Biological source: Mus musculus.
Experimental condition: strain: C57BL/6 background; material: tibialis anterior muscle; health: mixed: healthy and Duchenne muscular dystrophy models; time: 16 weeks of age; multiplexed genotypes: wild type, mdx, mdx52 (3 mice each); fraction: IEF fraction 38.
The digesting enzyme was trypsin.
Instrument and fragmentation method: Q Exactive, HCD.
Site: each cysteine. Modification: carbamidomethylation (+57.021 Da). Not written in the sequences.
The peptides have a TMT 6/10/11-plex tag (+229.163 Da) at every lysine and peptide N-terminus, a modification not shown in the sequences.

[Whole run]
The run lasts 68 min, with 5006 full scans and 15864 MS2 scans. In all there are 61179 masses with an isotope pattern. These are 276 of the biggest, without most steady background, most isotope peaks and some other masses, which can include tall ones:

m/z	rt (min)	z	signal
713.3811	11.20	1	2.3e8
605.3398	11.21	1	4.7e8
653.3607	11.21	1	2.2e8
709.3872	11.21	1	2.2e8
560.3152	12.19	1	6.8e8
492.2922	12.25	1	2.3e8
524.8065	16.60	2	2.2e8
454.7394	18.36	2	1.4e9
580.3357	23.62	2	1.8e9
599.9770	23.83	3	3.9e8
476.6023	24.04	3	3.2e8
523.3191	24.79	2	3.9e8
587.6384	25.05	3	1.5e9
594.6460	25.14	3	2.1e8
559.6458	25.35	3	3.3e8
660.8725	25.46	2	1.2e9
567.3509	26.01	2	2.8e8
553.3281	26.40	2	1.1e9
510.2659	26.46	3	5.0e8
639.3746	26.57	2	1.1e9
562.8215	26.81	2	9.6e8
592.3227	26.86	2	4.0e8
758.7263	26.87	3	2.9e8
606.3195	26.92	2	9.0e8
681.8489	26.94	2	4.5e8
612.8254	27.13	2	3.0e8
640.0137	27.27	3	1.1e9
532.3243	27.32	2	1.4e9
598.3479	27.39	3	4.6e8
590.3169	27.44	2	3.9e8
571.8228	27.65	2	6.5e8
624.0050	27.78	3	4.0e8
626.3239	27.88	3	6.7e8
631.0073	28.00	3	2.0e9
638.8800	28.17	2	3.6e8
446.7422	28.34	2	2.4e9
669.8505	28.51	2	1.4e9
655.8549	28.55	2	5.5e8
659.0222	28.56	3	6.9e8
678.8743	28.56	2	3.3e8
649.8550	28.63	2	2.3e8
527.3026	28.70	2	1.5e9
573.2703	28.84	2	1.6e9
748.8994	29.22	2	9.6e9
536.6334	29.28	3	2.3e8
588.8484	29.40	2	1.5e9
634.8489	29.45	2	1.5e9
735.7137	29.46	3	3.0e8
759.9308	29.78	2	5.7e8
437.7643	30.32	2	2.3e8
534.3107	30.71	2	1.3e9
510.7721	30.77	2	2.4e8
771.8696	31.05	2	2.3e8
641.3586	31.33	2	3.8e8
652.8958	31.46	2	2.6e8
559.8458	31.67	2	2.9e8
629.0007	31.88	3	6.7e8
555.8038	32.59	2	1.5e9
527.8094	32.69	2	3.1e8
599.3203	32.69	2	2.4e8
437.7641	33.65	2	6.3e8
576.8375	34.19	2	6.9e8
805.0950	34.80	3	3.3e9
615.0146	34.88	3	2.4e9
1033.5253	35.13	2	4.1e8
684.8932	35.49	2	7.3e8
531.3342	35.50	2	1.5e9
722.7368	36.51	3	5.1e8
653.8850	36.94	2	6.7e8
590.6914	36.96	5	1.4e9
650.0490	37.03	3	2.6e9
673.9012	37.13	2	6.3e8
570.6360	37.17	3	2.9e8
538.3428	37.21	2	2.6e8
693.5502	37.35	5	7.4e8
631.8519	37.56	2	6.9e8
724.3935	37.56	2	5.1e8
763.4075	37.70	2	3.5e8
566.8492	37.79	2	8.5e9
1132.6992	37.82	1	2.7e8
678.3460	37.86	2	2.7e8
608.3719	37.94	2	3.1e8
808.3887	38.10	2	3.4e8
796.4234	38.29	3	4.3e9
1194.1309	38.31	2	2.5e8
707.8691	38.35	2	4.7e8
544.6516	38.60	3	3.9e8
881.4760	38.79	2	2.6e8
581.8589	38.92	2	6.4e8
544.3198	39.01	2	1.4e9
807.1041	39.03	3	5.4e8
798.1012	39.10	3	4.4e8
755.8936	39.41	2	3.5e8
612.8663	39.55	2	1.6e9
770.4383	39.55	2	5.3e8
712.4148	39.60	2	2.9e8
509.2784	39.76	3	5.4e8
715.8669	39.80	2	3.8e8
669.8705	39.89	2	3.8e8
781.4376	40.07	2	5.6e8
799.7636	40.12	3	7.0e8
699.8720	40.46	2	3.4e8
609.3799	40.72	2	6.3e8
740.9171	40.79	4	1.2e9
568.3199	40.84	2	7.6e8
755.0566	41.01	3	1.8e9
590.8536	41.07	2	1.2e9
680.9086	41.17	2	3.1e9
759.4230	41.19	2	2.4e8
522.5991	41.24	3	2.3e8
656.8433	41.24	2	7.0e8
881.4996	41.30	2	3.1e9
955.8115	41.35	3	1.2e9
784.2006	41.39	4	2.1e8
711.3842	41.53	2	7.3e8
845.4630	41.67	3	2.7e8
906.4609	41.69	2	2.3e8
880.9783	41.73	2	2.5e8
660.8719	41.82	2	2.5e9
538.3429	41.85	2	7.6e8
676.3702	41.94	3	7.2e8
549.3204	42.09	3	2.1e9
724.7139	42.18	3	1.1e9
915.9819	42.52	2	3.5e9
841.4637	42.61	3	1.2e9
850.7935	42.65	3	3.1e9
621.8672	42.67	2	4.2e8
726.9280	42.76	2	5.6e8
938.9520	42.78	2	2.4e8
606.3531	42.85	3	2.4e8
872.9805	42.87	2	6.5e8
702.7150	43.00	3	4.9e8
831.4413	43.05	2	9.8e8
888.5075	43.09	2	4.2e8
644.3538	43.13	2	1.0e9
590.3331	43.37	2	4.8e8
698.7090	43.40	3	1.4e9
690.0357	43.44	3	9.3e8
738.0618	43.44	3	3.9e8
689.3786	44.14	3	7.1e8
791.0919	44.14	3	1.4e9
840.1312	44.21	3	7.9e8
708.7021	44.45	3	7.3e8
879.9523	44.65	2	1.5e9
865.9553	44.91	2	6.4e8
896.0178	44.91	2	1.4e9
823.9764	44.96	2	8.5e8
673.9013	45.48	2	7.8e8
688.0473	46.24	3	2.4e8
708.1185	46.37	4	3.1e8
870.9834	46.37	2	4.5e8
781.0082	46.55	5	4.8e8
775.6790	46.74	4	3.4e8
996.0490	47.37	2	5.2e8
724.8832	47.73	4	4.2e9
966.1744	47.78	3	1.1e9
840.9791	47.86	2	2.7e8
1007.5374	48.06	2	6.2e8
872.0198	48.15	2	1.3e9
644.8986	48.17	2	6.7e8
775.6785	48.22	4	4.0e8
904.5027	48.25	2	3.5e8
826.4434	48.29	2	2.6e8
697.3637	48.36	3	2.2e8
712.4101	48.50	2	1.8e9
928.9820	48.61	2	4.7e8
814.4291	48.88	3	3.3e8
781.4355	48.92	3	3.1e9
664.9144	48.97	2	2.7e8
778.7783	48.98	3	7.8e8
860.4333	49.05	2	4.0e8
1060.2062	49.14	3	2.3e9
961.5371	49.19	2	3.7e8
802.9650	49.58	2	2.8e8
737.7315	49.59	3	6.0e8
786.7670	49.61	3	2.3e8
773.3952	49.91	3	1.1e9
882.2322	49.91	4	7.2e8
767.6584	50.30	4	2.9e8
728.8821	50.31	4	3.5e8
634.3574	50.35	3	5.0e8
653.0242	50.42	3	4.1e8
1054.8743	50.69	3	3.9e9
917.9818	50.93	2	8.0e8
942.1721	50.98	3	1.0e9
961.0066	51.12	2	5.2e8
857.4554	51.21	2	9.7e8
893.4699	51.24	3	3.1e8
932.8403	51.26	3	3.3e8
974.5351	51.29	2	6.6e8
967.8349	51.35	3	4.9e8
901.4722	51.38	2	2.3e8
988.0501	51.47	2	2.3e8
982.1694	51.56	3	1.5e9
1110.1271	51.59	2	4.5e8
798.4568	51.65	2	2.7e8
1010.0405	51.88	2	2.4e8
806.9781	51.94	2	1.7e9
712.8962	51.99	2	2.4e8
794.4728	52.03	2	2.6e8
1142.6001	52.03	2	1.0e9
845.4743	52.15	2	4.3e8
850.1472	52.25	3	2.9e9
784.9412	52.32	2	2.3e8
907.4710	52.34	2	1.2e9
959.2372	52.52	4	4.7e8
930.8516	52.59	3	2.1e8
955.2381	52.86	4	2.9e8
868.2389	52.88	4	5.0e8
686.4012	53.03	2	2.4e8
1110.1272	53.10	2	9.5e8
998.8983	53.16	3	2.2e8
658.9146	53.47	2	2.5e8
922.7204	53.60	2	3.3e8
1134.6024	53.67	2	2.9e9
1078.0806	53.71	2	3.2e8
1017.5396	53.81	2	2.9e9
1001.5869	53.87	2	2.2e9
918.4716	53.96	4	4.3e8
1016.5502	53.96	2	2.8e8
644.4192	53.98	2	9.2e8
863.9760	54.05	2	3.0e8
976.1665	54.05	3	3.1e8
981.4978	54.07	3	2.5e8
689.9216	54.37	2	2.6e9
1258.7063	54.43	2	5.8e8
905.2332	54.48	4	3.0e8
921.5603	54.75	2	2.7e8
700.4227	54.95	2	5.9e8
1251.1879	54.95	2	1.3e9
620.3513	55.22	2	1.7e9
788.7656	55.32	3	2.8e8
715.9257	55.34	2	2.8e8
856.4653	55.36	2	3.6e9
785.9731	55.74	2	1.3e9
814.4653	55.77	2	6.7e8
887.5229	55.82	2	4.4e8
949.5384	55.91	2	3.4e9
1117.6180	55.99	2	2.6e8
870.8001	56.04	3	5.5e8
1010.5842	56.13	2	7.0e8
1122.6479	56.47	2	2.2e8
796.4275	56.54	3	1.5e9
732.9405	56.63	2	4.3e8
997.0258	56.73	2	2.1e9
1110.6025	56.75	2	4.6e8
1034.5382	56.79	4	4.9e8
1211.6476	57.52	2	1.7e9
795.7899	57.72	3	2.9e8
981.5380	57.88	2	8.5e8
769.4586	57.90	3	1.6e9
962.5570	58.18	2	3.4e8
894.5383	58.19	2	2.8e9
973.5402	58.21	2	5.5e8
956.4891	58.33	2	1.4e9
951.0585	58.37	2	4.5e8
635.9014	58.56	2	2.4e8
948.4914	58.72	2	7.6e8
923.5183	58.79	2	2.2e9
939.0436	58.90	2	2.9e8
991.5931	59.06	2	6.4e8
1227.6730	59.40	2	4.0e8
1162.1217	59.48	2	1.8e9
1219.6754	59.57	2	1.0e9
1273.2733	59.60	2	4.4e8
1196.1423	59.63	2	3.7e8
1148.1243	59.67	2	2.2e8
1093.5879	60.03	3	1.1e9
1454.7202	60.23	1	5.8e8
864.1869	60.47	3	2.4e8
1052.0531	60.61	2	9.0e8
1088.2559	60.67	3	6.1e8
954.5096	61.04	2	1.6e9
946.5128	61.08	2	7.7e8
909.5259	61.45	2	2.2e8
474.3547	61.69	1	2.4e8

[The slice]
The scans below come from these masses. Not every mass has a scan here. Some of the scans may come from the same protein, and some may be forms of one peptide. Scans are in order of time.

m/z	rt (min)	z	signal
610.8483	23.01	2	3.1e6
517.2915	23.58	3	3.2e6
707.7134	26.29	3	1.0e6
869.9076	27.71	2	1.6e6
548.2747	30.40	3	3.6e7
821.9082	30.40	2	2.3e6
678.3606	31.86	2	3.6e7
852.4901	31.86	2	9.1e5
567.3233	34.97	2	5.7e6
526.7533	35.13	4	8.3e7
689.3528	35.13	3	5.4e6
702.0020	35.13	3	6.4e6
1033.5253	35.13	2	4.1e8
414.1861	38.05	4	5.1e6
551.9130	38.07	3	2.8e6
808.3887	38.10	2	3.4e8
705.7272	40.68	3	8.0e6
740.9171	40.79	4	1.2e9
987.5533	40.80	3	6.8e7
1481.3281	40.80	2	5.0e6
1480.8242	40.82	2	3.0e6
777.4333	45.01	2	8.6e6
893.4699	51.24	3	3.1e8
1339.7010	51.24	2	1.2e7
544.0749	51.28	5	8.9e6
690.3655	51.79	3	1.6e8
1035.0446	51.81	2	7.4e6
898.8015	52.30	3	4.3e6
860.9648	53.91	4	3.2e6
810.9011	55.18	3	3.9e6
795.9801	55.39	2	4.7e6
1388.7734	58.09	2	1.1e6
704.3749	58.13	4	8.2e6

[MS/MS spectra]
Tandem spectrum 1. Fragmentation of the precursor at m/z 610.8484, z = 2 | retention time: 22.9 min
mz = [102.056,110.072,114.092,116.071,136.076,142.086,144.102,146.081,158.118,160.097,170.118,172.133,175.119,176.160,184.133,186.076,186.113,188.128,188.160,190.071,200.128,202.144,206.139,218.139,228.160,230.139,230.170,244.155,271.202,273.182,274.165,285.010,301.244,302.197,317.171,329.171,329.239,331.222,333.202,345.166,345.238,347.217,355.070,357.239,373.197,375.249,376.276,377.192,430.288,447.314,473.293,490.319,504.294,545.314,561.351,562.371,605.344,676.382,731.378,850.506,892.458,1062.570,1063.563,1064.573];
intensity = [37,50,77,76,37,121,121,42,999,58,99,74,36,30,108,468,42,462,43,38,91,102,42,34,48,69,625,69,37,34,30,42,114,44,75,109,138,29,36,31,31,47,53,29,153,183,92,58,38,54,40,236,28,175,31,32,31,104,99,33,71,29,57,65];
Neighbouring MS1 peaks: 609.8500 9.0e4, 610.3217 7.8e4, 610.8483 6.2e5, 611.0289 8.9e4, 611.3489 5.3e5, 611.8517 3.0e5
Peak identities: 376.276 -> y1 +K, 490.319 -> y2 +N, 605.344 -> y3 +D, 676.382 -> y4 +A, 892.458 -> y6 +TD, 329.239 -> b1 +V, 430.288 -> b2 +T, 545.314 -> b3 +D, 731.378 -> b5 +AD, 473.293 -> y2-NH3, 301.244 -> a1, 230.170 -> intact tag
Possible sequences:
  VTDADNK (secure)

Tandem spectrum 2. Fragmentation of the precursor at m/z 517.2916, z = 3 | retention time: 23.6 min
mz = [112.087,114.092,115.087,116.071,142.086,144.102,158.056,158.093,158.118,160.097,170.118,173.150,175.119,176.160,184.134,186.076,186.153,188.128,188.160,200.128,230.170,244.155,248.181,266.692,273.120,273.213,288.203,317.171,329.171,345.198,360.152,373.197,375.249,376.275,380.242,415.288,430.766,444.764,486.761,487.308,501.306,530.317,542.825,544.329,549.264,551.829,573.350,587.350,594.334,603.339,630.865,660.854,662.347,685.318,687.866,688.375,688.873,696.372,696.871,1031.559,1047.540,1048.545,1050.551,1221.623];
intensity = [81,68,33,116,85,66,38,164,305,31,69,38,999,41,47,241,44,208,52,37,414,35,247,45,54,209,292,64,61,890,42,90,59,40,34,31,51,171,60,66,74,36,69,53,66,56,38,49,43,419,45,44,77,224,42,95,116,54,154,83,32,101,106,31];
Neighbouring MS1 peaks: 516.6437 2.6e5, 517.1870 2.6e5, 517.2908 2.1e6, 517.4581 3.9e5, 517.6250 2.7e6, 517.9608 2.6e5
Peak identities: 175.119 -> y1 +R, 549.264 -> y5, 662.347 -> y6 +L, 603.339 -> y9++ +GKE, 345.198 -> b1 +D, 380.242 -> b3++ +GK, 444.764 -> b4++ +E, 501.306 -> b5++ +L, 551.829 -> b6++ +T, 587.350 -> b7++ +A, 630.865 -> b8++ +S, 688.375 -> b9++ +D, 158.093 -> y1-NH3, 273.120 -> y2-NH3, 360.152 -> y3-NH3, 594.334 -> y9-H2O++, 542.825 -> b6-H2O++, 415.288 -> int. GK, 487.308 -> int. KE, 544.329 -> int. GKE, 112.087 -> imm(R-NH3), 230.170 -> intact tag, 688.873 -> b9++ isotope
Possible sequences:
  DGKELTASDR (secure)

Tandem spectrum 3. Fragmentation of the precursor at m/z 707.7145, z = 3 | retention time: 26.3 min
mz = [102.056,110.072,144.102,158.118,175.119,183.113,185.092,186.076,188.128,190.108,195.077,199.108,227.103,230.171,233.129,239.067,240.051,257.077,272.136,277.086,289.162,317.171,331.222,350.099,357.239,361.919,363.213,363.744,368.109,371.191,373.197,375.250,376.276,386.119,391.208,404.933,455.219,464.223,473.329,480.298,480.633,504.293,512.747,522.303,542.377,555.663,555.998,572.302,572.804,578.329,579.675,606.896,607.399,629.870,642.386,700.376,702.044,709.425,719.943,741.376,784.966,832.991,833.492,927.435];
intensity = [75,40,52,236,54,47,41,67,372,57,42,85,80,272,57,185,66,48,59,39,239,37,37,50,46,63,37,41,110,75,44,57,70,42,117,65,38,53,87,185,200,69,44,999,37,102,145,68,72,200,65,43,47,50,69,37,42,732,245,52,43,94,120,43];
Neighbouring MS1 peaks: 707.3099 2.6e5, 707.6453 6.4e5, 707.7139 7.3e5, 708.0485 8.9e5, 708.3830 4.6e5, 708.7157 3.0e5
Peak identities: -
Possible sequences: no peptide assigned

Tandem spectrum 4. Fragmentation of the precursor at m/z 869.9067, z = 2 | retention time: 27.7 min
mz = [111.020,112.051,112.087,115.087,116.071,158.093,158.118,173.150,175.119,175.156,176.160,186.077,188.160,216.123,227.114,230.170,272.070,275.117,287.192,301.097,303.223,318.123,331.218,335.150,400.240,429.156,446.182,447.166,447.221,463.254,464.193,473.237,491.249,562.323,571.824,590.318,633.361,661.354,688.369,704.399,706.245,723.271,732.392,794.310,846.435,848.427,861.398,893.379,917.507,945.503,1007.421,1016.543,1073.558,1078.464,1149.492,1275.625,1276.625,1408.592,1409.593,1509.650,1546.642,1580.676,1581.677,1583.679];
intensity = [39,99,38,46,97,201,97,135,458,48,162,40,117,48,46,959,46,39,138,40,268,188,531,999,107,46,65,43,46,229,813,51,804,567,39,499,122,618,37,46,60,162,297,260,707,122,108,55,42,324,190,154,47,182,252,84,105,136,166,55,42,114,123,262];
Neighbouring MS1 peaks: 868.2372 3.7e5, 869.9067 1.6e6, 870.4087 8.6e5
Peak identities: 175.119 -> y1 +R, 335.150 -> y2 +C, 464.193 -> y3 +E, 723.271 -> y6 +GSD, 794.310 -> y7 +A, 893.379 -> y8 +V, 1007.421 -> y9 +N, 1078.464 -> y10 +A, 1149.492 -> y11 +A, 1408.592 -> y13 +CV, 331.218 -> b1 +T, 491.249 -> b2 +C, 590.318 -> b3 +V, 661.354 -> b4 +A, 732.392 -> b5 +A, 846.435 -> b6 +N, 945.503 -> b7 +V, 1016.543 -> b8 +A, 1073.558 -> b9 +G, 1275.625 -> b11 +SD, 158.093 -> y1-NH3, 318.123 -> y2-NH3, 446.182 -> y3-H2O, 447.166 -> y3-NH3, 706.245 -> y6-NH3, 473.237 -> b2-H2O, 303.223 -> a1, 463.254 -> a2, 562.323 -> a3, 633.361 -> a4, 704.399 -> a5, 917.507 -> a7, 861.398 -> parent-NH3++, 112.087 -> imm(R-NH3), 230.170 -> intact tag, 1276.625 -> b11 isotope, 1409.593 -> y13 isotope
Possible sequences:
  TCVAANVAGSDECR (secure)

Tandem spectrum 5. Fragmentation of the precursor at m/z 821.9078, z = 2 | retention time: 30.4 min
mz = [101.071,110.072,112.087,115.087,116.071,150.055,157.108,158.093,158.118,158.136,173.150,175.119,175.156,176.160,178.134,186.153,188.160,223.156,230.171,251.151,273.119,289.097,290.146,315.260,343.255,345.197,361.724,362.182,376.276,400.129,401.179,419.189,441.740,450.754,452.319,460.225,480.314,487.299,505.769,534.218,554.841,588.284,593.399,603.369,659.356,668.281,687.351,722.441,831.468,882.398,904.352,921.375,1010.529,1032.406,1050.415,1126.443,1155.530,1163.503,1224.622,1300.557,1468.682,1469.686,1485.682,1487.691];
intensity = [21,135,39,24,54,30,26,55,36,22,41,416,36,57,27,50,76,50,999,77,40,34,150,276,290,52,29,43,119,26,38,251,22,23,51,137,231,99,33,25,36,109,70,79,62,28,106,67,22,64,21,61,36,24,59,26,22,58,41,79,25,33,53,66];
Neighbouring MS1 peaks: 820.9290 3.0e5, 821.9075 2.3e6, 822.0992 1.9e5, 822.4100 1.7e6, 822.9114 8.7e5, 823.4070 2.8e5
Peak identities: 175.119 -> y1 +R, 290.146 -> y2 +D, 419.189 -> y3 +E, 534.218 -> y4 +D, 921.375 -> y7 +CQV, 1050.415 -> y8 +E, 1163.503 -> y9 +L, 1300.557 -> y10 +H, 343.255 -> b1 +I, 480.314 -> b2 +H, 593.399 -> b3 +L, 722.441 -> b4 +E, 441.740 -> b5++ +C, 1010.529 -> b6 +Q, 505.769 -> b6++, 1224.622 -> b8 +VD, 157.108 -> y1-H2O, 158.093 -> y1-NH3, 273.119 -> y2-NH3, 401.179 -> y3-H2O, 904.352 -> y7-NH3, 1032.406 -> y8-H2O, 315.260 -> a1, 452.319 -> a2, 223.156 -> int. HL-CO, 251.151 -> int. HL, 289.097 -> int. CQ, 101.071 -> imm(Q), 110.072 -> imm(H), 112.087 -> imm(R-NH3), 230.171 -> intact tag
Possible sequences:
  IHLECQVDEDR (secure)

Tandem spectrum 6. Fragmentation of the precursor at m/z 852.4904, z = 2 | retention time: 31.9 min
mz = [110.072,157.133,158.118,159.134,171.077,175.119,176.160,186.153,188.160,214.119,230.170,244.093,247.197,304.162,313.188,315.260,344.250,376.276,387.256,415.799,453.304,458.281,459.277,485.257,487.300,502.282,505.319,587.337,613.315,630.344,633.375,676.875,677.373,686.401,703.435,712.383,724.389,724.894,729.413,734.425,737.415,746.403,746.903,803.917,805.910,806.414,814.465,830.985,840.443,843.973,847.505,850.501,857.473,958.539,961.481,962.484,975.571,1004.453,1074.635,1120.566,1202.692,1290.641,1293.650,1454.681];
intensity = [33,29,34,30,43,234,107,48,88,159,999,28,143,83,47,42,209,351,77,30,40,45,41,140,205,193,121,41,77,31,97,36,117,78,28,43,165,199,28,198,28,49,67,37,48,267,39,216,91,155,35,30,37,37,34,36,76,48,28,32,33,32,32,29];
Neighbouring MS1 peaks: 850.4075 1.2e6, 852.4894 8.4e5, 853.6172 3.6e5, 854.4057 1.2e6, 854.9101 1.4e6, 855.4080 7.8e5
Peak identities: 376.276 -> y1 +K, 505.319 -> y2 +E, 633.375 -> y3 +Q, 734.425 -> y4 +T, 847.505 -> y5 +I, 975.571 -> y6 +Q, 1074.635 -> y7 +V, 1202.692 -> y8 +Q, 387.256 -> b1 +R(cit), 502.282 -> b2 +D, 630.344 -> b3 +Q, 729.413 -> b4 +V, 857.473 -> b5 +Q, 487.300 -> y2-H2O, 958.539 -> y6-NH3, 485.257 -> b2-NH3, 613.315 -> b3-NH3, 712.383 -> b4-NH3, 840.443 -> b5-NH3, 843.973 -> parent-NH3++, 230.170 -> intact tag
Possible sequences:
  R(cit)DQVQITQEK (probable)

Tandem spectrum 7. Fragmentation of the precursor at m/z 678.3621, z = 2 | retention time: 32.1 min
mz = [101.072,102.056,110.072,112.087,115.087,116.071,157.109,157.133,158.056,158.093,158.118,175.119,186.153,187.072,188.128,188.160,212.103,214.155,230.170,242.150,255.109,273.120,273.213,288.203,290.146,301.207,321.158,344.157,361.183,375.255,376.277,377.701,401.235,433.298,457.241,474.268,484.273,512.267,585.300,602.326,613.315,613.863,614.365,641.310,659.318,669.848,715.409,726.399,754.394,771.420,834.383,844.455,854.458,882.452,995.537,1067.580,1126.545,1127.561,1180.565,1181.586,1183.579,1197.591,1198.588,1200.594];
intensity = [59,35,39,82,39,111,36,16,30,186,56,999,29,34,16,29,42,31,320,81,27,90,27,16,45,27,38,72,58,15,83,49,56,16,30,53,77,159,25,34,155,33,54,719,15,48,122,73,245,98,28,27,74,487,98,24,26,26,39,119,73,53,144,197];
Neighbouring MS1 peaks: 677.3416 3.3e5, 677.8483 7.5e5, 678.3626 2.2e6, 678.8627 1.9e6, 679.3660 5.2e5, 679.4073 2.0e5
Peak identities: 175.119 -> y1 +R, 290.146 -> y2 +D, 361.183 -> y3 +A, 474.268 -> y4 +I, 602.326 -> y5 +Q, 715.409 -> y6 +L, 844.455 -> y7 +E, 512.267 -> b3 +D(-h2o)GQ, 641.310 -> b4 +E, 754.394 -> b5 +L, 882.452 -> b6 +Q, 995.537 -> b7 +I, 157.109 -> y1-H2O, 158.093 -> y1-NH3, 273.120 -> y2-NH3, 344.157 -> y3-NH3, 457.241 -> y4-NH3, 585.300 -> y5-NH3, 484.273 -> a3, 613.315 -> a4, 726.399 -> a5, 854.458 -> a6, 669.848 -> parent-NH3++, 187.072 -> int. AD, 214.155 -> int. LQ-CO, 242.150 -> int. LQ, 101.072 -> imm(Q), 102.056 -> imm(E), 112.087 -> imm(R-NH3), 230.170 -> intact tag
Possible sequences:
  D(-h2o)GQELQIADR (probable)

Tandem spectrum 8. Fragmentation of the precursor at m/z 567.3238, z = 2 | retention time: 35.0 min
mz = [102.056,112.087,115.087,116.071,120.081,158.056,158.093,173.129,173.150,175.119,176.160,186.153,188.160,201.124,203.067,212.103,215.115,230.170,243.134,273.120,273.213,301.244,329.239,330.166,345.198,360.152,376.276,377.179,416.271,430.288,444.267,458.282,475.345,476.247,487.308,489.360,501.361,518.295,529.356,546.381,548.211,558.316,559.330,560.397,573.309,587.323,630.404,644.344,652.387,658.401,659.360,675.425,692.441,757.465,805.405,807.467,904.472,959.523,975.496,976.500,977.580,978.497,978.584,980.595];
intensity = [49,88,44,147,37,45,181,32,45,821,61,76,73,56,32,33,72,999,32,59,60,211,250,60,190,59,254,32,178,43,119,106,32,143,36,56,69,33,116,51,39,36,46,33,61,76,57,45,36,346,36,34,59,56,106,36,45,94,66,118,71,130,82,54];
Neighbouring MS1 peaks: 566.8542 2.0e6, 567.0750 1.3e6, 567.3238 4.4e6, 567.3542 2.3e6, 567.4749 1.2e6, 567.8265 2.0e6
Peak identities: 175.119 -> y1 +R, 377.179 -> y3 +SD, 476.247 -> y4 +V, 805.405 -> y7 +SIQ(deam), 329.239 -> b1 +V, 416.271 -> b2 +S, 529.356 -> b3 +I, 658.401 -> b4 +Q(deam), 757.465 -> b5 +V, 959.523 -> b7 +SD, 158.093 -> y1-NH3, 273.120 -> y2-NH3, 360.152 -> y3-NH3, 301.244 -> a1, 501.361 -> a3, 630.404 -> a4, 558.316 -> parent-H2O++, 173.129 -> int. SI-CO, 201.124 -> int. SI, 203.067 -> int. SD, 243.134 -> int. IQ(deam), 330.166 -> int. SIQ(deam), 112.087 -> imm(R-NH3), 230.170 -> intact tag
Possible sequences:
  VSIQ(deam)VSDR (secure)

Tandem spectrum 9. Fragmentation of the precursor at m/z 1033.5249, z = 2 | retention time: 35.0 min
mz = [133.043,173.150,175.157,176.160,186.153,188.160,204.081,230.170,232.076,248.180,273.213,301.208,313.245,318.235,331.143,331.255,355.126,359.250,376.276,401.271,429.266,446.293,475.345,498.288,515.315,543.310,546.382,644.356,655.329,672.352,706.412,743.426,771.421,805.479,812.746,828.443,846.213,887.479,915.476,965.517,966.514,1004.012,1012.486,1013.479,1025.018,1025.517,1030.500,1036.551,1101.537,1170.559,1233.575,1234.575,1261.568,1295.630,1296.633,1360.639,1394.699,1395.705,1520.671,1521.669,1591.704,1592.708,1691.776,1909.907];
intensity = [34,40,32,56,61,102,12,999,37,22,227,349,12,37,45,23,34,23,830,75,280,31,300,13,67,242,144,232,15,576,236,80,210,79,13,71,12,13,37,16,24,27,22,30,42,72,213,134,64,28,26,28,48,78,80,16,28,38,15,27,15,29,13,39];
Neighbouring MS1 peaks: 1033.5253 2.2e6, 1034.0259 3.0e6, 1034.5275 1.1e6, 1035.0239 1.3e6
Peak identities: 376.276 -> y1 +K, 475.345 -> y2 +V, 546.382 -> y3 +A, 706.412 -> y4 +C, 805.479 -> y5 +V, 965.517 -> y6 +C, 1036.551 -> y7 +A, 1295.630 -> y10 +GSD, 1394.699 -> y11 +V, 301.208 -> b1 +A, 429.266 -> b2 +Q, 543.310 -> b3 +N, 672.352 -> b4 +E, 771.421 -> b5 +V, 828.443 -> b6 +G, 915.476 -> b7 +S, 1030.500 -> b8 +D, 1101.537 -> b9 +A, 1261.568 -> b10 +C, 1360.639 -> b11 +V, 1520.671 -> b12 +C, 1591.704 -> b13 +A, 359.250 -> y1-NH3, 655.329 -> b4-NH3, 1012.486 -> b8-H2O, 1013.479 -> b8-NH3, 273.213 -> a1, 401.271 -> a2, 515.315 -> a3, 644.356 -> a4, 743.426 -> a5, 887.479 -> a7, 1233.575 -> a10, 1025.018 -> parent-NH3++, 204.081 -> int. AC-CO, 232.076 -> int. AC, 331.143 -> int. ACV, 133.043 -> imm(C(cam)), 230.170 -> intact tag, 1025.517 -> parent-NH3++ isotope, 1234.575 -> a10 isotope, 1296.633 -> y10 isotope, 1395.705 -> y11 isotope, 1521.669 -> b12 isotope, 1592.708 -> b13 isotope
Possible sequences:
  AQNEVGSDACVCAVK (secure)

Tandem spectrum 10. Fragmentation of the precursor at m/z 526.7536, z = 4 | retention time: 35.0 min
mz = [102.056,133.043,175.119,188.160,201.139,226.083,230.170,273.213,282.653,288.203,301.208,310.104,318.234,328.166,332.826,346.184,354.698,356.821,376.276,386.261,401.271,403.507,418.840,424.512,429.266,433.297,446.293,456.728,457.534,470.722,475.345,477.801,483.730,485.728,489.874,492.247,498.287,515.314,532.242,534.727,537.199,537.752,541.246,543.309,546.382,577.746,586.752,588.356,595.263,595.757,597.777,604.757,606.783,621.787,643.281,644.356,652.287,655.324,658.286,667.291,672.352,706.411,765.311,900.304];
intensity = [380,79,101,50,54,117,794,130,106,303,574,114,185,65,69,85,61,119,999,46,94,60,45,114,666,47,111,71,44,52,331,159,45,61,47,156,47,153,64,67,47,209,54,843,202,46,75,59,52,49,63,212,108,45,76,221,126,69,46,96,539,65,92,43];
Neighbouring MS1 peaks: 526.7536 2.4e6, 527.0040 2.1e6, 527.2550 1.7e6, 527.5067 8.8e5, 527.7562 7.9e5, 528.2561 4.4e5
Against scan 9, the neutral mass is about 37.95 Da heavier. The peaks in common include scan 9's b1, b2, b3, b4, y1, y2, y3 and y4.
Peak identities: 376.276 -> y1 +K, 475.345 -> y2 +V, 546.382 -> y3 +A, 706.411 -> y4 +C, 595.263 -> y8++, 667.291 -> y10++ +GS, 301.208 -> b1 +A, 429.266 -> b2 +Q, 543.309 -> b3 +N, 672.352 -> b4 +E, 586.752 -> y8-NH3++, 658.286 -> y10-H2O++, 655.324 -> b4-NH3, 273.213 -> a1, 401.271 -> a2, 515.314 -> a3, 644.356 -> a4, 102.056 -> imm(E), 133.043 -> imm(C(cam)), 230.170 -> intact tag
Possible sequences:
  AQNEVGSDACVCAVK + a calcium ion in place of two protons (+37.947 Da) (site open) (probable)

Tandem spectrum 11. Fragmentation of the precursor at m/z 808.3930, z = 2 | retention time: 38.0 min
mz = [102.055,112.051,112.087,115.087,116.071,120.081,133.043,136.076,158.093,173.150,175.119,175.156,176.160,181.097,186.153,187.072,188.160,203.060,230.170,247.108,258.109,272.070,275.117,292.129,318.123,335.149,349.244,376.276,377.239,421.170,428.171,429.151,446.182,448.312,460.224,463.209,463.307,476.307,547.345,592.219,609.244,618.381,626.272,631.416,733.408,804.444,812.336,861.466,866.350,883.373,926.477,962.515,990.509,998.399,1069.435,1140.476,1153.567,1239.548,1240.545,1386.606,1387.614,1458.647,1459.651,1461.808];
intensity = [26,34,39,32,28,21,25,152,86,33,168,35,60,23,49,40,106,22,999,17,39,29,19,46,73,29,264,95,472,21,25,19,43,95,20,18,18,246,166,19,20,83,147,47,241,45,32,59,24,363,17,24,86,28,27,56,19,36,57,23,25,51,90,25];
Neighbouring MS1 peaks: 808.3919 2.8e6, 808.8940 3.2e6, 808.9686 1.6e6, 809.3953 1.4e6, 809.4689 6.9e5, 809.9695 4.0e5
Peak identities: 175.119 -> y1 +R, 335.149 -> y2 +C, 463.209 -> y3 +Q, 626.272 -> y4 +Y, 812.336 -> y6 +GE, 883.373 -> y7 +A, 998.399 -> y8 +D, 1069.435 -> y9 +A, 1140.476 -> y10 +A, 1239.548 -> y11 +V, 377.239 -> b1 +F, 476.307 -> b2 +V, 547.345 -> b3 +A, 618.381 -> b4 +A, 733.408 -> b5 +D, 804.444 -> b6 +A, 861.466 -> b7 +G, 990.509 -> b8 +E, 1153.567 -> b9 +Y, 158.093 -> y1-NH3, 318.123 -> y2-NH3, 446.182 -> y3-NH3, 609.244 -> y4-NH3, 866.350 -> y7-NH3, 349.244 -> a1, 448.312 -> a2, 962.515 -> a8, 187.072 -> int. AD, 258.109 -> int. AAD, 292.129 -> int. YQ, 421.170 -> int. EYQ, 102.055 -> imm(E), 112.087 -> imm(R-NH3), 120.081 -> imm(F), 133.043 -> imm(C(cam)), 136.076 -> imm(Y), 230.170 -> intact tag
Possible sequences:
  FVAADAGEYQCR (secure)

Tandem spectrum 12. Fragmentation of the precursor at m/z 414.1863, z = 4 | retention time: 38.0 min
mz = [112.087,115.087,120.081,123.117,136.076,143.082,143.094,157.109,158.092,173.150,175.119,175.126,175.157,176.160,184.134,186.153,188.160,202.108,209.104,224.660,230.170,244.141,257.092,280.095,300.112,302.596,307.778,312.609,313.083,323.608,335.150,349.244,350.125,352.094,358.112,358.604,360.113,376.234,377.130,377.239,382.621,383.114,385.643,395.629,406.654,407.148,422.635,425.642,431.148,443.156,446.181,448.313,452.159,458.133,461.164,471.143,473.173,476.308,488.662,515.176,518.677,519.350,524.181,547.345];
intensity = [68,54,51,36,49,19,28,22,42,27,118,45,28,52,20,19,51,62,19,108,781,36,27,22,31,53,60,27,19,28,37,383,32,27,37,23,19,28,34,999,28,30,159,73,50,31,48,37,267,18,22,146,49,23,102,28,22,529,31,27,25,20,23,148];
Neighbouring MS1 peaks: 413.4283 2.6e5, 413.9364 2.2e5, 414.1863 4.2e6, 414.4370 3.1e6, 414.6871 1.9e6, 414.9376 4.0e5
Against scan 11, the neutral mass is about 37.94 Da heavier. Recurring here: scan 11's b1, b2, b3, y1 and y2.
Peak identities: 175.119 -> y1 +R, 335.150 -> y2 +C, 425.642 -> y6++, 461.164 -> y7++ +A, 518.677 -> y8++ +D, 377.239 -> b1 +F, 476.308 -> b2 +V, 547.345 -> b3 +A, 157.109 -> y1-H2O, 158.092 -> y1-NH3, 446.181 -> y3-NH3, 452.159 -> y7-H2O++, 349.244 -> a1, 448.313 -> a2, 519.350 -> a3, 115.087 -> int. AA-CO, 143.082 -> int. AA, 112.087 -> imm(R-NH3), 120.081 -> imm(F), 136.076 -> imm(Y), 230.170 -> intact tag
Possible sequences:
  FVAADAGEYQCR with a calcium ion in place of two protons (+37.947 Da) (unlocalised) (probable)

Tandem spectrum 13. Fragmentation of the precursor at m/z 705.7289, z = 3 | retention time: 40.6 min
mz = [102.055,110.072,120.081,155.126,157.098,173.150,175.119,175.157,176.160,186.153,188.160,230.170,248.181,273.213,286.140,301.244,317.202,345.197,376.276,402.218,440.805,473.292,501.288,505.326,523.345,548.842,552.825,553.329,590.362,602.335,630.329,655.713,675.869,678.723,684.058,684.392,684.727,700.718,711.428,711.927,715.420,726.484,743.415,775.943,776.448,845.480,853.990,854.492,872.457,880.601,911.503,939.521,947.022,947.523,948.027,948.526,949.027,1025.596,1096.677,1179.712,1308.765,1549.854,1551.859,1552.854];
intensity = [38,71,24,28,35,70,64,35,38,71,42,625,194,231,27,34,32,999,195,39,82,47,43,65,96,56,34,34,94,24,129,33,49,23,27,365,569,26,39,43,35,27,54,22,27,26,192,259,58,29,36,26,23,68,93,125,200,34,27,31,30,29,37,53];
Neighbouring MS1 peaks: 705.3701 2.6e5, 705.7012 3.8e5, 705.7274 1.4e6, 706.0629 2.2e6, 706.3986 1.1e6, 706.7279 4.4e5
Peak identities: 376.276 -> y1 +K, 523.345 -> y2 +F, 880.601 -> y3 +K, 440.805 -> y3++, 505.326 -> y4++ +E, 1096.677 -> y5 +S, 548.842 -> y5++, 345.197 -> b1 +N(deam), 402.218 -> b2 +G, 501.288 -> b3 +V, 630.329 -> b4 +E, 743.415 -> b5 +I, 872.457 -> b6 +E, 1179.712 -> y6-CH4SO, 1308.765 -> y7-CH4SO, 317.202 -> a1, 473.292 -> a3, 602.335 -> a4, 715.420 -> a5, 684.392 -> parent-CH4SO+++, 286.140 -> int. GVE, 102.055 -> imm(E), 120.081 -> imm(F), 230.170 -> intact tag, 684.727 -> parent-CH4SO+++ isotope
Possible sequences:
  N(deam)GVEIEM(ox)SEKFK (secure)

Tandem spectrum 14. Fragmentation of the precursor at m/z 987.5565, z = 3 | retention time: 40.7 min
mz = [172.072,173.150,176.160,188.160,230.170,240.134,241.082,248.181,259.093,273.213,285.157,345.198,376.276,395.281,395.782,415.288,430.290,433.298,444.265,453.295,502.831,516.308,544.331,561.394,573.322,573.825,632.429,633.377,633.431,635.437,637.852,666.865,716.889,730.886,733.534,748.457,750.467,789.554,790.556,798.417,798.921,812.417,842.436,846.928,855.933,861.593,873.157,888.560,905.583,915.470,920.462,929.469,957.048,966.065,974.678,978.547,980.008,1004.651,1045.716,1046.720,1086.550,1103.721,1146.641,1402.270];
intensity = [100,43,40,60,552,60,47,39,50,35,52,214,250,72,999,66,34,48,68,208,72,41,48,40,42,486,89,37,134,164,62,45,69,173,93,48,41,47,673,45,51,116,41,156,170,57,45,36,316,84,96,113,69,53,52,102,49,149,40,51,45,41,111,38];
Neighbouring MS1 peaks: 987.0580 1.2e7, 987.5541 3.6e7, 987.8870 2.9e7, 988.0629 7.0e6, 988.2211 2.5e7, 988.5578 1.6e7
Peak identities: 376.276 -> y1 +K, 733.534 -> y2 +K, 790.556 -> y3 +G, 395.782 -> y3++, 905.583 -> y4 +D, 453.295 -> y4++, 1004.651 -> y5 +V, 502.831 -> y5++, 1103.721 -> y6 +V, 345.198 -> b1 +D, 444.265 -> b2 +V, 516.308 -> b5++ +TKE, 1146.641 -> b6 +D, 573.825 -> b6++, 637.852 -> b7++ +Q, 730.886 -> b9++ +GE, 812.417 -> b10++ +Y, 855.933 -> b11++ +S, 929.469 -> b12++ +F, 888.560 -> y4-NH3, 846.928 -> b11-H2O++, 920.462 -> b12-H2O++, 415.288 -> int. GK, 230.170 -> intact tag
Possible sequences:
  DVTKEDQGEYSFVVDGKK (secure)

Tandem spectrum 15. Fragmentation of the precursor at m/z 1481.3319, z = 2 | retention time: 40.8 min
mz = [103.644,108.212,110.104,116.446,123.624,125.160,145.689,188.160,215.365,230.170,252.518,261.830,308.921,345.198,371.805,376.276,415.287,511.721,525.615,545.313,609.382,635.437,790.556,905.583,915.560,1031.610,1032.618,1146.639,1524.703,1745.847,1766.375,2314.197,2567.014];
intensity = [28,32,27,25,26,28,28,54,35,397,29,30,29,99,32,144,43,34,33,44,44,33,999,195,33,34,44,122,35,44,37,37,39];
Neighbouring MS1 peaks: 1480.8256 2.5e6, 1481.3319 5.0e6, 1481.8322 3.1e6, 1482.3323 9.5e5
Peak identities: 376.276 -> y1 +K, 790.556 -> y3 +GK, 905.583 -> y4 +D, 345.198 -> b1 +D, 545.313 -> b3 +VT, 1031.610 -> b5 +KE, 1146.639 -> b6 +D, 415.287 -> int. GK, 230.170 -> intact tag, 1032.618 -> b5 isotope
Possible sequences:
  DVTKEDQGEYSFVVDGKK isolated at M+1 (probable)

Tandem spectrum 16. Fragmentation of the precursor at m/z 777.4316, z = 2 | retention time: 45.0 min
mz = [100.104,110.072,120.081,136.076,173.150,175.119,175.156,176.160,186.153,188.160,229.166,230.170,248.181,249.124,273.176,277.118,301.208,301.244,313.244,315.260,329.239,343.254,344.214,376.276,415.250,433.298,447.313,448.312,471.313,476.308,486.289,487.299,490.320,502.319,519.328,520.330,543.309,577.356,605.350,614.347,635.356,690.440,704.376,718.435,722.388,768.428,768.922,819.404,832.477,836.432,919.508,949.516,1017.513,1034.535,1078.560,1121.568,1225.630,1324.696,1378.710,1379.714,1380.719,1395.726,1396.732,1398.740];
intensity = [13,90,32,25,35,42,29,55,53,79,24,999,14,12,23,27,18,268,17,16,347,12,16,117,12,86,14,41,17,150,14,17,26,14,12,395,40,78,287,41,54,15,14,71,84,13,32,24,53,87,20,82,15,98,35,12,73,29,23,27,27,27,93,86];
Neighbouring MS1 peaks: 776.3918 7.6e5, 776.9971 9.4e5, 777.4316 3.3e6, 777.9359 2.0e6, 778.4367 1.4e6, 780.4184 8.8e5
Peak identities: 376.276 -> y1 +K, 433.298 -> y2 +G, 520.330 -> y3 +S, 635.356 -> y4 +D, 722.388 -> y5 +S, 836.432 -> y6 +N, 949.516 -> y7 +L, 1078.560 -> y8 +E, 1225.630 -> y9 +F, 329.239 -> b1 +V, 476.308 -> b2 +F, 605.350 -> b3 +E, 718.435 -> b4 +L, 832.477 -> b5 +N, 919.508 -> b6 +S, 1034.535 -> b7 +D, 1121.568 -> b8 +S, 502.319 -> y3-H2O, 704.376 -> y5-H2O, 819.404 -> y6-NH3, 1017.513 -> b7-NH3, 301.244 -> a1, 448.312 -> a2, 577.356 -> a3, 690.440 -> a4, 768.428 -> parent-H2O++, 768.922 -> parent-NH3++, 249.124 -> int. FE-CO, 277.118 -> int. FE, 120.081 -> imm(F), 230.170 -> intact tag
Possible sequences:
  VFELNSDSGK (secure)

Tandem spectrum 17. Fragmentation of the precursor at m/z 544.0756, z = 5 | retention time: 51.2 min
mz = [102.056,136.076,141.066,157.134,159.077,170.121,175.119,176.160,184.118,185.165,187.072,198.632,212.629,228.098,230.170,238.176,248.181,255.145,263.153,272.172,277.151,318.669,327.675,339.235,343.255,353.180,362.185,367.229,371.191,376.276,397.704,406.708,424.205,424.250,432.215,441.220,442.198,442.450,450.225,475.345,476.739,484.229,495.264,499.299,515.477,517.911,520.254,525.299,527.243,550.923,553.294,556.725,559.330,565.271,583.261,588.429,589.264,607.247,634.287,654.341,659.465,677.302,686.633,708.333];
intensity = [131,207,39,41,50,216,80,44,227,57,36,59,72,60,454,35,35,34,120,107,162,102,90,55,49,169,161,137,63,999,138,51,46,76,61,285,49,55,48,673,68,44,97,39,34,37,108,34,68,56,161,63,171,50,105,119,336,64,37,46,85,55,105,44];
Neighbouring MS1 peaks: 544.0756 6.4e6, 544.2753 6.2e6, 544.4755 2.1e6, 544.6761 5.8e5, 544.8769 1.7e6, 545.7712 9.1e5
Peak identities: 376.276 -> y1 +K, 475.345 -> y2 +V, 238.176 -> y2++, 588.429 -> y3 +L, 659.465 -> y4 +A, 367.229 -> b1 +H, 184.118 -> b1++, 424.250 -> b2 +G, 212.629 -> b2++, 553.294 -> b3 +E, 277.151 -> b3++, 654.341 -> b4 +T, 327.675 -> b4++, 371.191 -> b5++ +S, 406.708 -> b6++ +A, 450.225 -> b7++ +S, 708.333 -> y10-H2O++, 318.669 -> b4-H2O++, 362.185 -> b5-H2O++, 397.704 -> b6-H2O++, 441.220 -> b7-H2O++, 476.739 -> b8-H2O++, 520.254 -> b9-H2O++, 339.235 -> a1, 525.299 -> a3, 141.066 -> int. SA-H2O, 159.077 -> int. SA, 187.072 -> int. GE, 102.056 -> imm(E), 136.076 -> imm(Y), 230.170 -> intact tag
Possible sequences:
  HGETSASASLLEEADYEALVK and a calcium ion in place of two protons (+37.947 Da), position not fixed by the fragments (probable)

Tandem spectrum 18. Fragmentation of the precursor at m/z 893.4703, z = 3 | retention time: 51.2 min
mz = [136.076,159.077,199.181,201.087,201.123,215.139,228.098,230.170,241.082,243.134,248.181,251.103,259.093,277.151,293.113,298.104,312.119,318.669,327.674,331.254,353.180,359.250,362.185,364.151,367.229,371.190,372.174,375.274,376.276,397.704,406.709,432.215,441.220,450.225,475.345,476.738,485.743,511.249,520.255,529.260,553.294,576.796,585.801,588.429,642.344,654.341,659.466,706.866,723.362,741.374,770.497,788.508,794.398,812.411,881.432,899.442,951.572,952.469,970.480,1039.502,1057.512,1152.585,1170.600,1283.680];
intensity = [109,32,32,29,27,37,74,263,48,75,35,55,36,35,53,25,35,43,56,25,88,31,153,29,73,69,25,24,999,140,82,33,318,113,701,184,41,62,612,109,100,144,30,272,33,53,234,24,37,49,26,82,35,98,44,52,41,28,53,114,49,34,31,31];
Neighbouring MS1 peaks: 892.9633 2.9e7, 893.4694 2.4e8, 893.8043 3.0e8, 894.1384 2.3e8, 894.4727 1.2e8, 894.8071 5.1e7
Compared with scan 17, this peptide measures about 37.95 Da lighter. Recurring here: scan 17's b4++, b5++, b6++, b7++, y1, y2, y3 and y4.
Peak identities: 376.276 -> y1 +K, 475.345 -> y2 +V, 588.429 -> y3 +L, 659.466 -> y4 +A, 788.508 -> y5 +E, 951.572 -> y6 +Y, 367.229 -> b1 +H, 553.294 -> b3 +GE, 277.151 -> b3++, 654.341 -> b4 +T, 327.674 -> b4++, 741.374 -> b5 +S, 371.190 -> b5++, 812.411 -> b6 +A, 406.709 -> b6++, 899.442 -> b7 +S, 450.225 -> b7++, 970.480 -> b8 +A, 485.743 -> b8++, 1057.512 -> b9 +S, 529.260 -> b9++, 1170.600 -> b10 +L, 585.801 -> b10++, 1283.680 -> b11 +L, 642.344 -> b11++, 706.866 -> b12++ +E, 359.250 -> y1-NH3, 770.497 -> y5-H2O, 318.669 -> b4-H2O++, 723.362 -> b5-H2O, 362.185 -> b5-H2O++, 794.398 -> b6-H2O, 397.704 -> b6-H2O++, 881.432 -> b7-H2O, 441.220 -> b7-H2O++, 952.469 -> b8-H2O, 476.738 -> b8-H2O++, 1039.502 -> b9-H2O, 520.255 -> b9-H2O++, 1152.585 -> b10-H2O, 576.796 -> b10-H2O++, 159.077 -> int. SA, 201.087 -> int. EA, 201.123 -> int. SL, 215.139 -> int. LE-CO, 241.082 -> int. EE-H2O, 243.134 -> int. LE, 259.093 -> int. EE, 293.113 -> int. YE, 364.151 -> int. YEA, 372.174 -> int. LEE, 136.076 -> imm(Y), 230.170 -> intact tag
Possible sequences:
  HGETSASASLLEEADYEALVK (secure)

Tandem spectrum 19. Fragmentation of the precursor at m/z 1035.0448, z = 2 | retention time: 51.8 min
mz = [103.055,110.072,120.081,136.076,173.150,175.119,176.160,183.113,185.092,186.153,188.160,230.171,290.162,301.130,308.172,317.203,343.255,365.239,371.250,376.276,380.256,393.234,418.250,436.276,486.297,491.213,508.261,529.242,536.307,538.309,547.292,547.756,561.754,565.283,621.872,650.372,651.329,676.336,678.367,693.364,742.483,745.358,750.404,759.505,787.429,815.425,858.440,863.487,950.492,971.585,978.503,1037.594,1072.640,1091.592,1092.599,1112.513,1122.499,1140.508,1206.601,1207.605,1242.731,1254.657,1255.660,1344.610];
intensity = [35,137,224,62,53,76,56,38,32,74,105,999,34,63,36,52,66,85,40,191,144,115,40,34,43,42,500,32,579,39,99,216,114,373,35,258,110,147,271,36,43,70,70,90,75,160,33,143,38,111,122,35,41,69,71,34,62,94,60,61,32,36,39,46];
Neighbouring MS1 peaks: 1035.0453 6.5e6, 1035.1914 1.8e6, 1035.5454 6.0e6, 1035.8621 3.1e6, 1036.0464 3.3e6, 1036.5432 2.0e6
Peak identities: 376.276 -> y1 +K, 536.307 -> y2 +C, 651.329 -> y3 +D, 750.404 -> y4 +V, 863.487 -> y5 +I, 1254.657 -> y8 +YLD, 393.234 -> b1 +Y, 508.261 -> b2 +D, 565.283 -> b3 +G, 678.367 -> b4 +I, 815.425 -> b5 +H, 1206.601 -> b8 +YLD, 365.239 -> a1, 650.372 -> a4, 787.429 -> a5, 301.130 -> int. HY, 308.172 -> int. GIH, 529.242 -> int. HYLD, 110.072 -> imm(H), 136.076 -> imm(Y), 230.171 -> intact tag, 1207.605 -> b8 isotope, 1255.660 -> y8 isotope
Possible sequences:
  YDGIHYLDIVDCK (secure)

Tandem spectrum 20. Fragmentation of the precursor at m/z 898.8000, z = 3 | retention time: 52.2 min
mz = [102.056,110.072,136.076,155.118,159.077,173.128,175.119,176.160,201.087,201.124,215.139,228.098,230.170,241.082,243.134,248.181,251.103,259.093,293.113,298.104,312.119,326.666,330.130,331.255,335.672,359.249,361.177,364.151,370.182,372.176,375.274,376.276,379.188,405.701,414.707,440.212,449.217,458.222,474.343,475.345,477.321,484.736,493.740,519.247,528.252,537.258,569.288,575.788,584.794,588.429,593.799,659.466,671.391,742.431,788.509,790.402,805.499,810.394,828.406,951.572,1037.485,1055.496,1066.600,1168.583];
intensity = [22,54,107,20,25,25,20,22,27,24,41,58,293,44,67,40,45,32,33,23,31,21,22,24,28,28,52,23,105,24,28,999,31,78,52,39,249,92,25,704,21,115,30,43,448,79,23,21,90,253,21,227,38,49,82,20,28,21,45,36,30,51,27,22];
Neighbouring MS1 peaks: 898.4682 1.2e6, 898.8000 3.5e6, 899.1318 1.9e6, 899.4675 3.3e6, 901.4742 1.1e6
Against scan 18, the neutral mass is about 15.99 Da heavier. Shared peaks include that scan's y1, y2, y3, y4, y5 and y6. Moved by the same mass, divided by the ion's charge: scan 18's b3 to 569.288, b4++ to 335.672, b5++ to 379.188, b6 to 828.406, b6++ to 414.707.
Peak identities: 376.276 -> y1 +K, 475.345 -> y2 +V, 588.429 -> y3 +L, 659.466 -> y4 +A, 788.509 -> y5 +E, 951.572 -> y6 +Y, 1066.600 -> y7 +D, 569.288 -> b3 +H(ox)GE, 335.672 -> b4++ +T, 379.188 -> b5++ +S, 828.406 -> b6 +A, 414.707 -> b6++, 458.222 -> b7++ +S, 493.740 -> b8++ +A, 537.258 -> b9++ +S, 593.799 -> b10++ +L, 359.249 -> y1-NH3, 326.666 -> b4-H2O++, 370.182 -> b5-H2O++, 810.394 -> b6-H2O, 405.701 -> b6-H2O++, 449.217 -> b7-H2O++, 484.736 -> b8-H2O++, 1055.496 -> b9-H2O, 528.252 -> b9-H2O++, 1168.583 -> b10-H2O, 584.794 -> b10-H2O++, 159.077 -> int. SA, 173.128 -> int. SL-CO, 201.087 -> int. EA, 201.124 -> int. SL, 215.139 -> int. LE-CO, 241.082 -> int. EE-H2O, 243.134 -> int. LE, 259.093 -> int. EE, 293.113 -> int. YE, 312.119 -> int. EEA-H2O, 330.130 -> int. EEA, 364.151 -> int. YEA, 372.176 -> int. LEE, 102.056 -> imm(E), 110.072 -> imm(H), 136.076 -> imm(Y), 230.170 -> intact tag
Possible sequences:
  H(ox)GETSASASLLEEADYEALVK (favoured)

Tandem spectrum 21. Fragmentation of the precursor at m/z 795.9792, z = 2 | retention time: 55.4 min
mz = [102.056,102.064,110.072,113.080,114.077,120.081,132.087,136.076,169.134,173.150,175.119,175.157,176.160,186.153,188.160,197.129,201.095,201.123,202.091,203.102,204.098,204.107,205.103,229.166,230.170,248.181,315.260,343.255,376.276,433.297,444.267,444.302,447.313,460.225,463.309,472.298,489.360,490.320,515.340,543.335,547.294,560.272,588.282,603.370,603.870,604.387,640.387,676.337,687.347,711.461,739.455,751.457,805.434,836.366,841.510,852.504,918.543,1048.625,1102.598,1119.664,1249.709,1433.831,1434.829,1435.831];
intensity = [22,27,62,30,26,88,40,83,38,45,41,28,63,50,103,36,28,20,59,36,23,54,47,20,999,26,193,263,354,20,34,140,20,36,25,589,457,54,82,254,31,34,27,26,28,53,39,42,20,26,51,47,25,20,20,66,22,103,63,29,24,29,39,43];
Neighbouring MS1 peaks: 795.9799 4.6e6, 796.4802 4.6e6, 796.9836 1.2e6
Peak identities: 376.276 -> y1 +K, 489.360 -> y2 +L, 604.387 -> y3 +D, 751.457 -> y4 +F, 852.504 -> y5 +T, 1048.625 -> y7 +PV, 1119.664 -> y8 +A, 343.255 -> b1 +L, 472.298 -> b2 +E, 543.335 -> b3 +A, 640.387 -> b4 +P, 739.455 -> b5 +V, 1102.598 -> b8 +TFD, 315.260 -> a1, 444.302 -> a2, 515.340 -> a3, 711.461 -> a5, 169.134 -> int. PV-CO, 197.129 -> int. PV, 201.123 -> int. VT, 560.272 -> int. PVTFD, 102.056 -> imm(E), 120.081 -> imm(F), 230.170 -> intact tag
Possible sequences:
  LEAPVTFDLK (secure)

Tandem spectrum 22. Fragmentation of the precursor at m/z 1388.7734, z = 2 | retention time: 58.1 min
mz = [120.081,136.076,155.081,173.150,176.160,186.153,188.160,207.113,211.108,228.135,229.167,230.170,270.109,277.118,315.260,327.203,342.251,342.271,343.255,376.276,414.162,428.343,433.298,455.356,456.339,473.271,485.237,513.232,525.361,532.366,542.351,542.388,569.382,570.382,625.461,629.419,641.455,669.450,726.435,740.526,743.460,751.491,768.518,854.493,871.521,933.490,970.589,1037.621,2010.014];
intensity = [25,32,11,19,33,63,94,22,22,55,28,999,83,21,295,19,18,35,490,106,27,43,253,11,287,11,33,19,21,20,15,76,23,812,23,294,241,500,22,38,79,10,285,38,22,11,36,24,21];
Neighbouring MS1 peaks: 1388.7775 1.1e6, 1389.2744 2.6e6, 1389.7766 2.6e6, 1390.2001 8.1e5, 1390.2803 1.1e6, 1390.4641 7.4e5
Peak identities: 376.276 -> y1 +K, 433.298 -> y2 +G, 532.366 -> y3 +V, 629.419 -> y4 +P, 743.460 -> y5 +N, 871.521 -> y6 +Q, 970.589 -> y7 +V, 343.255 -> b1 +I, 456.339 -> b2 +I, 570.382 -> b3 +N, 669.450 -> b4 +V, 768.518 -> b5 +V, 1037.621 -> b8 +PGD, 726.435 -> y5-NH3, 854.493 -> y6-NH3, 751.491 -> b5-NH3, 315.260 -> a1, 428.343 -> a2, 542.388 -> a3, 641.455 -> a4, 740.526 -> a5, 155.081 -> int. PG, 228.135 -> int. IN, 270.109 -> int. PGD, 277.118 -> int. FE, 327.203 -> int. INV, 414.162 -> int. PGDSG, 513.232 -> int. PGDSGV, 120.081 -> imm(F), 136.076 -> imm(Y), 230.170 -> intact tag
Possible sequences:
  IINVVPGDSGVYSFEVQNPVGK (secure)

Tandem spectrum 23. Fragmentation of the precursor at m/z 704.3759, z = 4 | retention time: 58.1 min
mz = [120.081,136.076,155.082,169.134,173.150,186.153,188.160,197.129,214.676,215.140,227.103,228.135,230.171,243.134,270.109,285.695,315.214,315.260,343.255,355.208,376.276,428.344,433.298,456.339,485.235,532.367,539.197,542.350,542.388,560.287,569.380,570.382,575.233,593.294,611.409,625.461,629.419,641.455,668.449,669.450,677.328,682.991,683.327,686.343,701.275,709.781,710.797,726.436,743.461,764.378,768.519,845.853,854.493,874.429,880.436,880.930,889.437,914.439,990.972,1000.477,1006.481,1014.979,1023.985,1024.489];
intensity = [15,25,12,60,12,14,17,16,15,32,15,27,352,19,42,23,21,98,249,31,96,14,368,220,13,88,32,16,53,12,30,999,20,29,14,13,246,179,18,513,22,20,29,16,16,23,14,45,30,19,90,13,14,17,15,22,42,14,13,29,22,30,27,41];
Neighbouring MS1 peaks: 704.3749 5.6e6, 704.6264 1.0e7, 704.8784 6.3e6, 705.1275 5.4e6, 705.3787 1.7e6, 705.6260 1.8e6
Compared with scan 22, the neutral mass is about 37.94 Da heavier. Shared peaks include that scan's b3, b4, b5, y1, y2, y3, y4 and y5.
Peak identities: 376.276 -> y1 +K, 433.298 -> y2 +G, 532.367 -> y3 +V, 629.419 -> y4 +P, 315.214 -> y4++, 743.461 -> y5 +N, 686.343 -> y10++, 889.437 -> y14++, 1023.985 -> y17++ +PGD, 343.255 -> b1 +I, 456.339 -> b2 +I, 570.382 -> b3 +N, 669.450 -> b4 +V, 768.519 -> b5 +V, 611.409 -> y4-H2O, 726.436 -> y5-NH3, 854.493 -> y6-NH3, 560.287 -> y8-H2O++, 880.436 -> y14-H2O++, 880.930 -> y14-NH3++, 1014.979 -> y17-H2O++, 315.260 -> a1, 428.344 -> a2, 542.388 -> a3, 641.455 -> a4, 155.082 -> int. PG, 169.134 -> int. VP-CO, 197.129 -> int. VP, 228.135 -> int. IN, 270.109 -> int. PGD, 120.081 -> imm(F), 136.076 -> imm(Y), 230.171 -> intact tag, 1024.489 -> y17++ isotope
Possible sequences:
  IINVVPGDSGVYSFEVQNPVGK and a calcium ion in place of two protons (+37.947 Da), position not fixed by the fragments (probable)

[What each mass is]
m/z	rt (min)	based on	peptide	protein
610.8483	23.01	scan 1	VTDADNK	Ttn
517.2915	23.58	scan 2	DGKELTASDR	Ttn
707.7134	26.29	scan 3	unassigned	-
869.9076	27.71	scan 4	TCVAANVAGSDECR	Ttn
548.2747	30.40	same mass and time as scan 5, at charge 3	IHLECQVDEDR	Ttn
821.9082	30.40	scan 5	IHLECQVDEDR	Ttn
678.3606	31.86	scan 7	D(-h2o)GQELQIADR	Ttn
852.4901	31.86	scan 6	R(cit)DQVQITQEK	Ttn
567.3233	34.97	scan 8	VSIQ(deam)VSDR	Ttn
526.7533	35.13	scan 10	AQNEVGSDACVCAVK with a calcium ion in place of two protons (+37.947 Da); the site is not settled	Ttn
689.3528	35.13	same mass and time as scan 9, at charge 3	AQNEVGSDACVCAVK	Ttn
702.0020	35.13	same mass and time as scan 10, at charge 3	AQNEVGSDACVCAVK with a calcium ion in place of two protons (+37.947 Da) (unlocalised)	Ttn
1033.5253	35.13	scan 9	AQNEVGSDACVCAVK	Ttn
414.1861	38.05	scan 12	FVAADAGEYQCR with a calcium ion in place of two protons (+37.947 Da) (unlocalised)	Ttn
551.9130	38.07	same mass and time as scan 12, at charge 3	FVAADAGEYQCR and a calcium ion in place of two protons (+37.947 Da), position not fixed by the fragments	Ttn
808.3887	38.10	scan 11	FVAADAGEYQCR	Ttn
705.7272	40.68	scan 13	N(deam)GVEIEM(ox)SEKFK	Ttn
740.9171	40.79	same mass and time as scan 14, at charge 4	DVTKEDQGEYSFVVDGKK	Ttn
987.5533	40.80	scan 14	DVTKEDQGEYSFVVDGKK	Ttn
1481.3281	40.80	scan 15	DVTKEDQGEYSFVVDGKK isolated at M+1	Ttn
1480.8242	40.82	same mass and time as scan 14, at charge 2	DVTKEDQGEYSFVVDGKK	Ttn
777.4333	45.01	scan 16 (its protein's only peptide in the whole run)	VFELNSDSGK	Bsdc1 (rests on one peptide)
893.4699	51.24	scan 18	HGETSASASLLEEADYEALVK	Ttn
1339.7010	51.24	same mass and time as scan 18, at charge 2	HGETSASASLLEEADYEALVK	Ttn
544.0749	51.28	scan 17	HGETSASASLLEEADYEALVK with a calcium ion in place of two protons (+37.947 Da); the site is not settled	Ttn
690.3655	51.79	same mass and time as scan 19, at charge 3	YDGIHYLDIVDCK	Ttn
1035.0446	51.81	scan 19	YDGIHYLDIVDCK	Ttn
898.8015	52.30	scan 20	H(ox)GETSASASLLEEADYEALVK (uncertain)	Ttn, if the peptide is right
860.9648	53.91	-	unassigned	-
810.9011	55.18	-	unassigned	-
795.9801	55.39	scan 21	LEAPVTFDLK	a variant or close relative of Ttn
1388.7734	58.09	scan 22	IINVVPGDSGVYSFEVQNPVGK	Ttn
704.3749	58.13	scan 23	IINVVPGDSGVYSFEVQNPVGK plus a calcium ion in place of two protons (+37.947 Da), site not determined	Ttn

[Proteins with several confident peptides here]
- Scans 1, 2, 4, 5, 6, 7, 8, 9, 10, 11, 12, 13, 14, 15, 17, 18, 19, 21, 22 and 23: 15 peptides of Titin (Ttn, A2ASS6) or of its close relatives. Scan 20 may belong here too.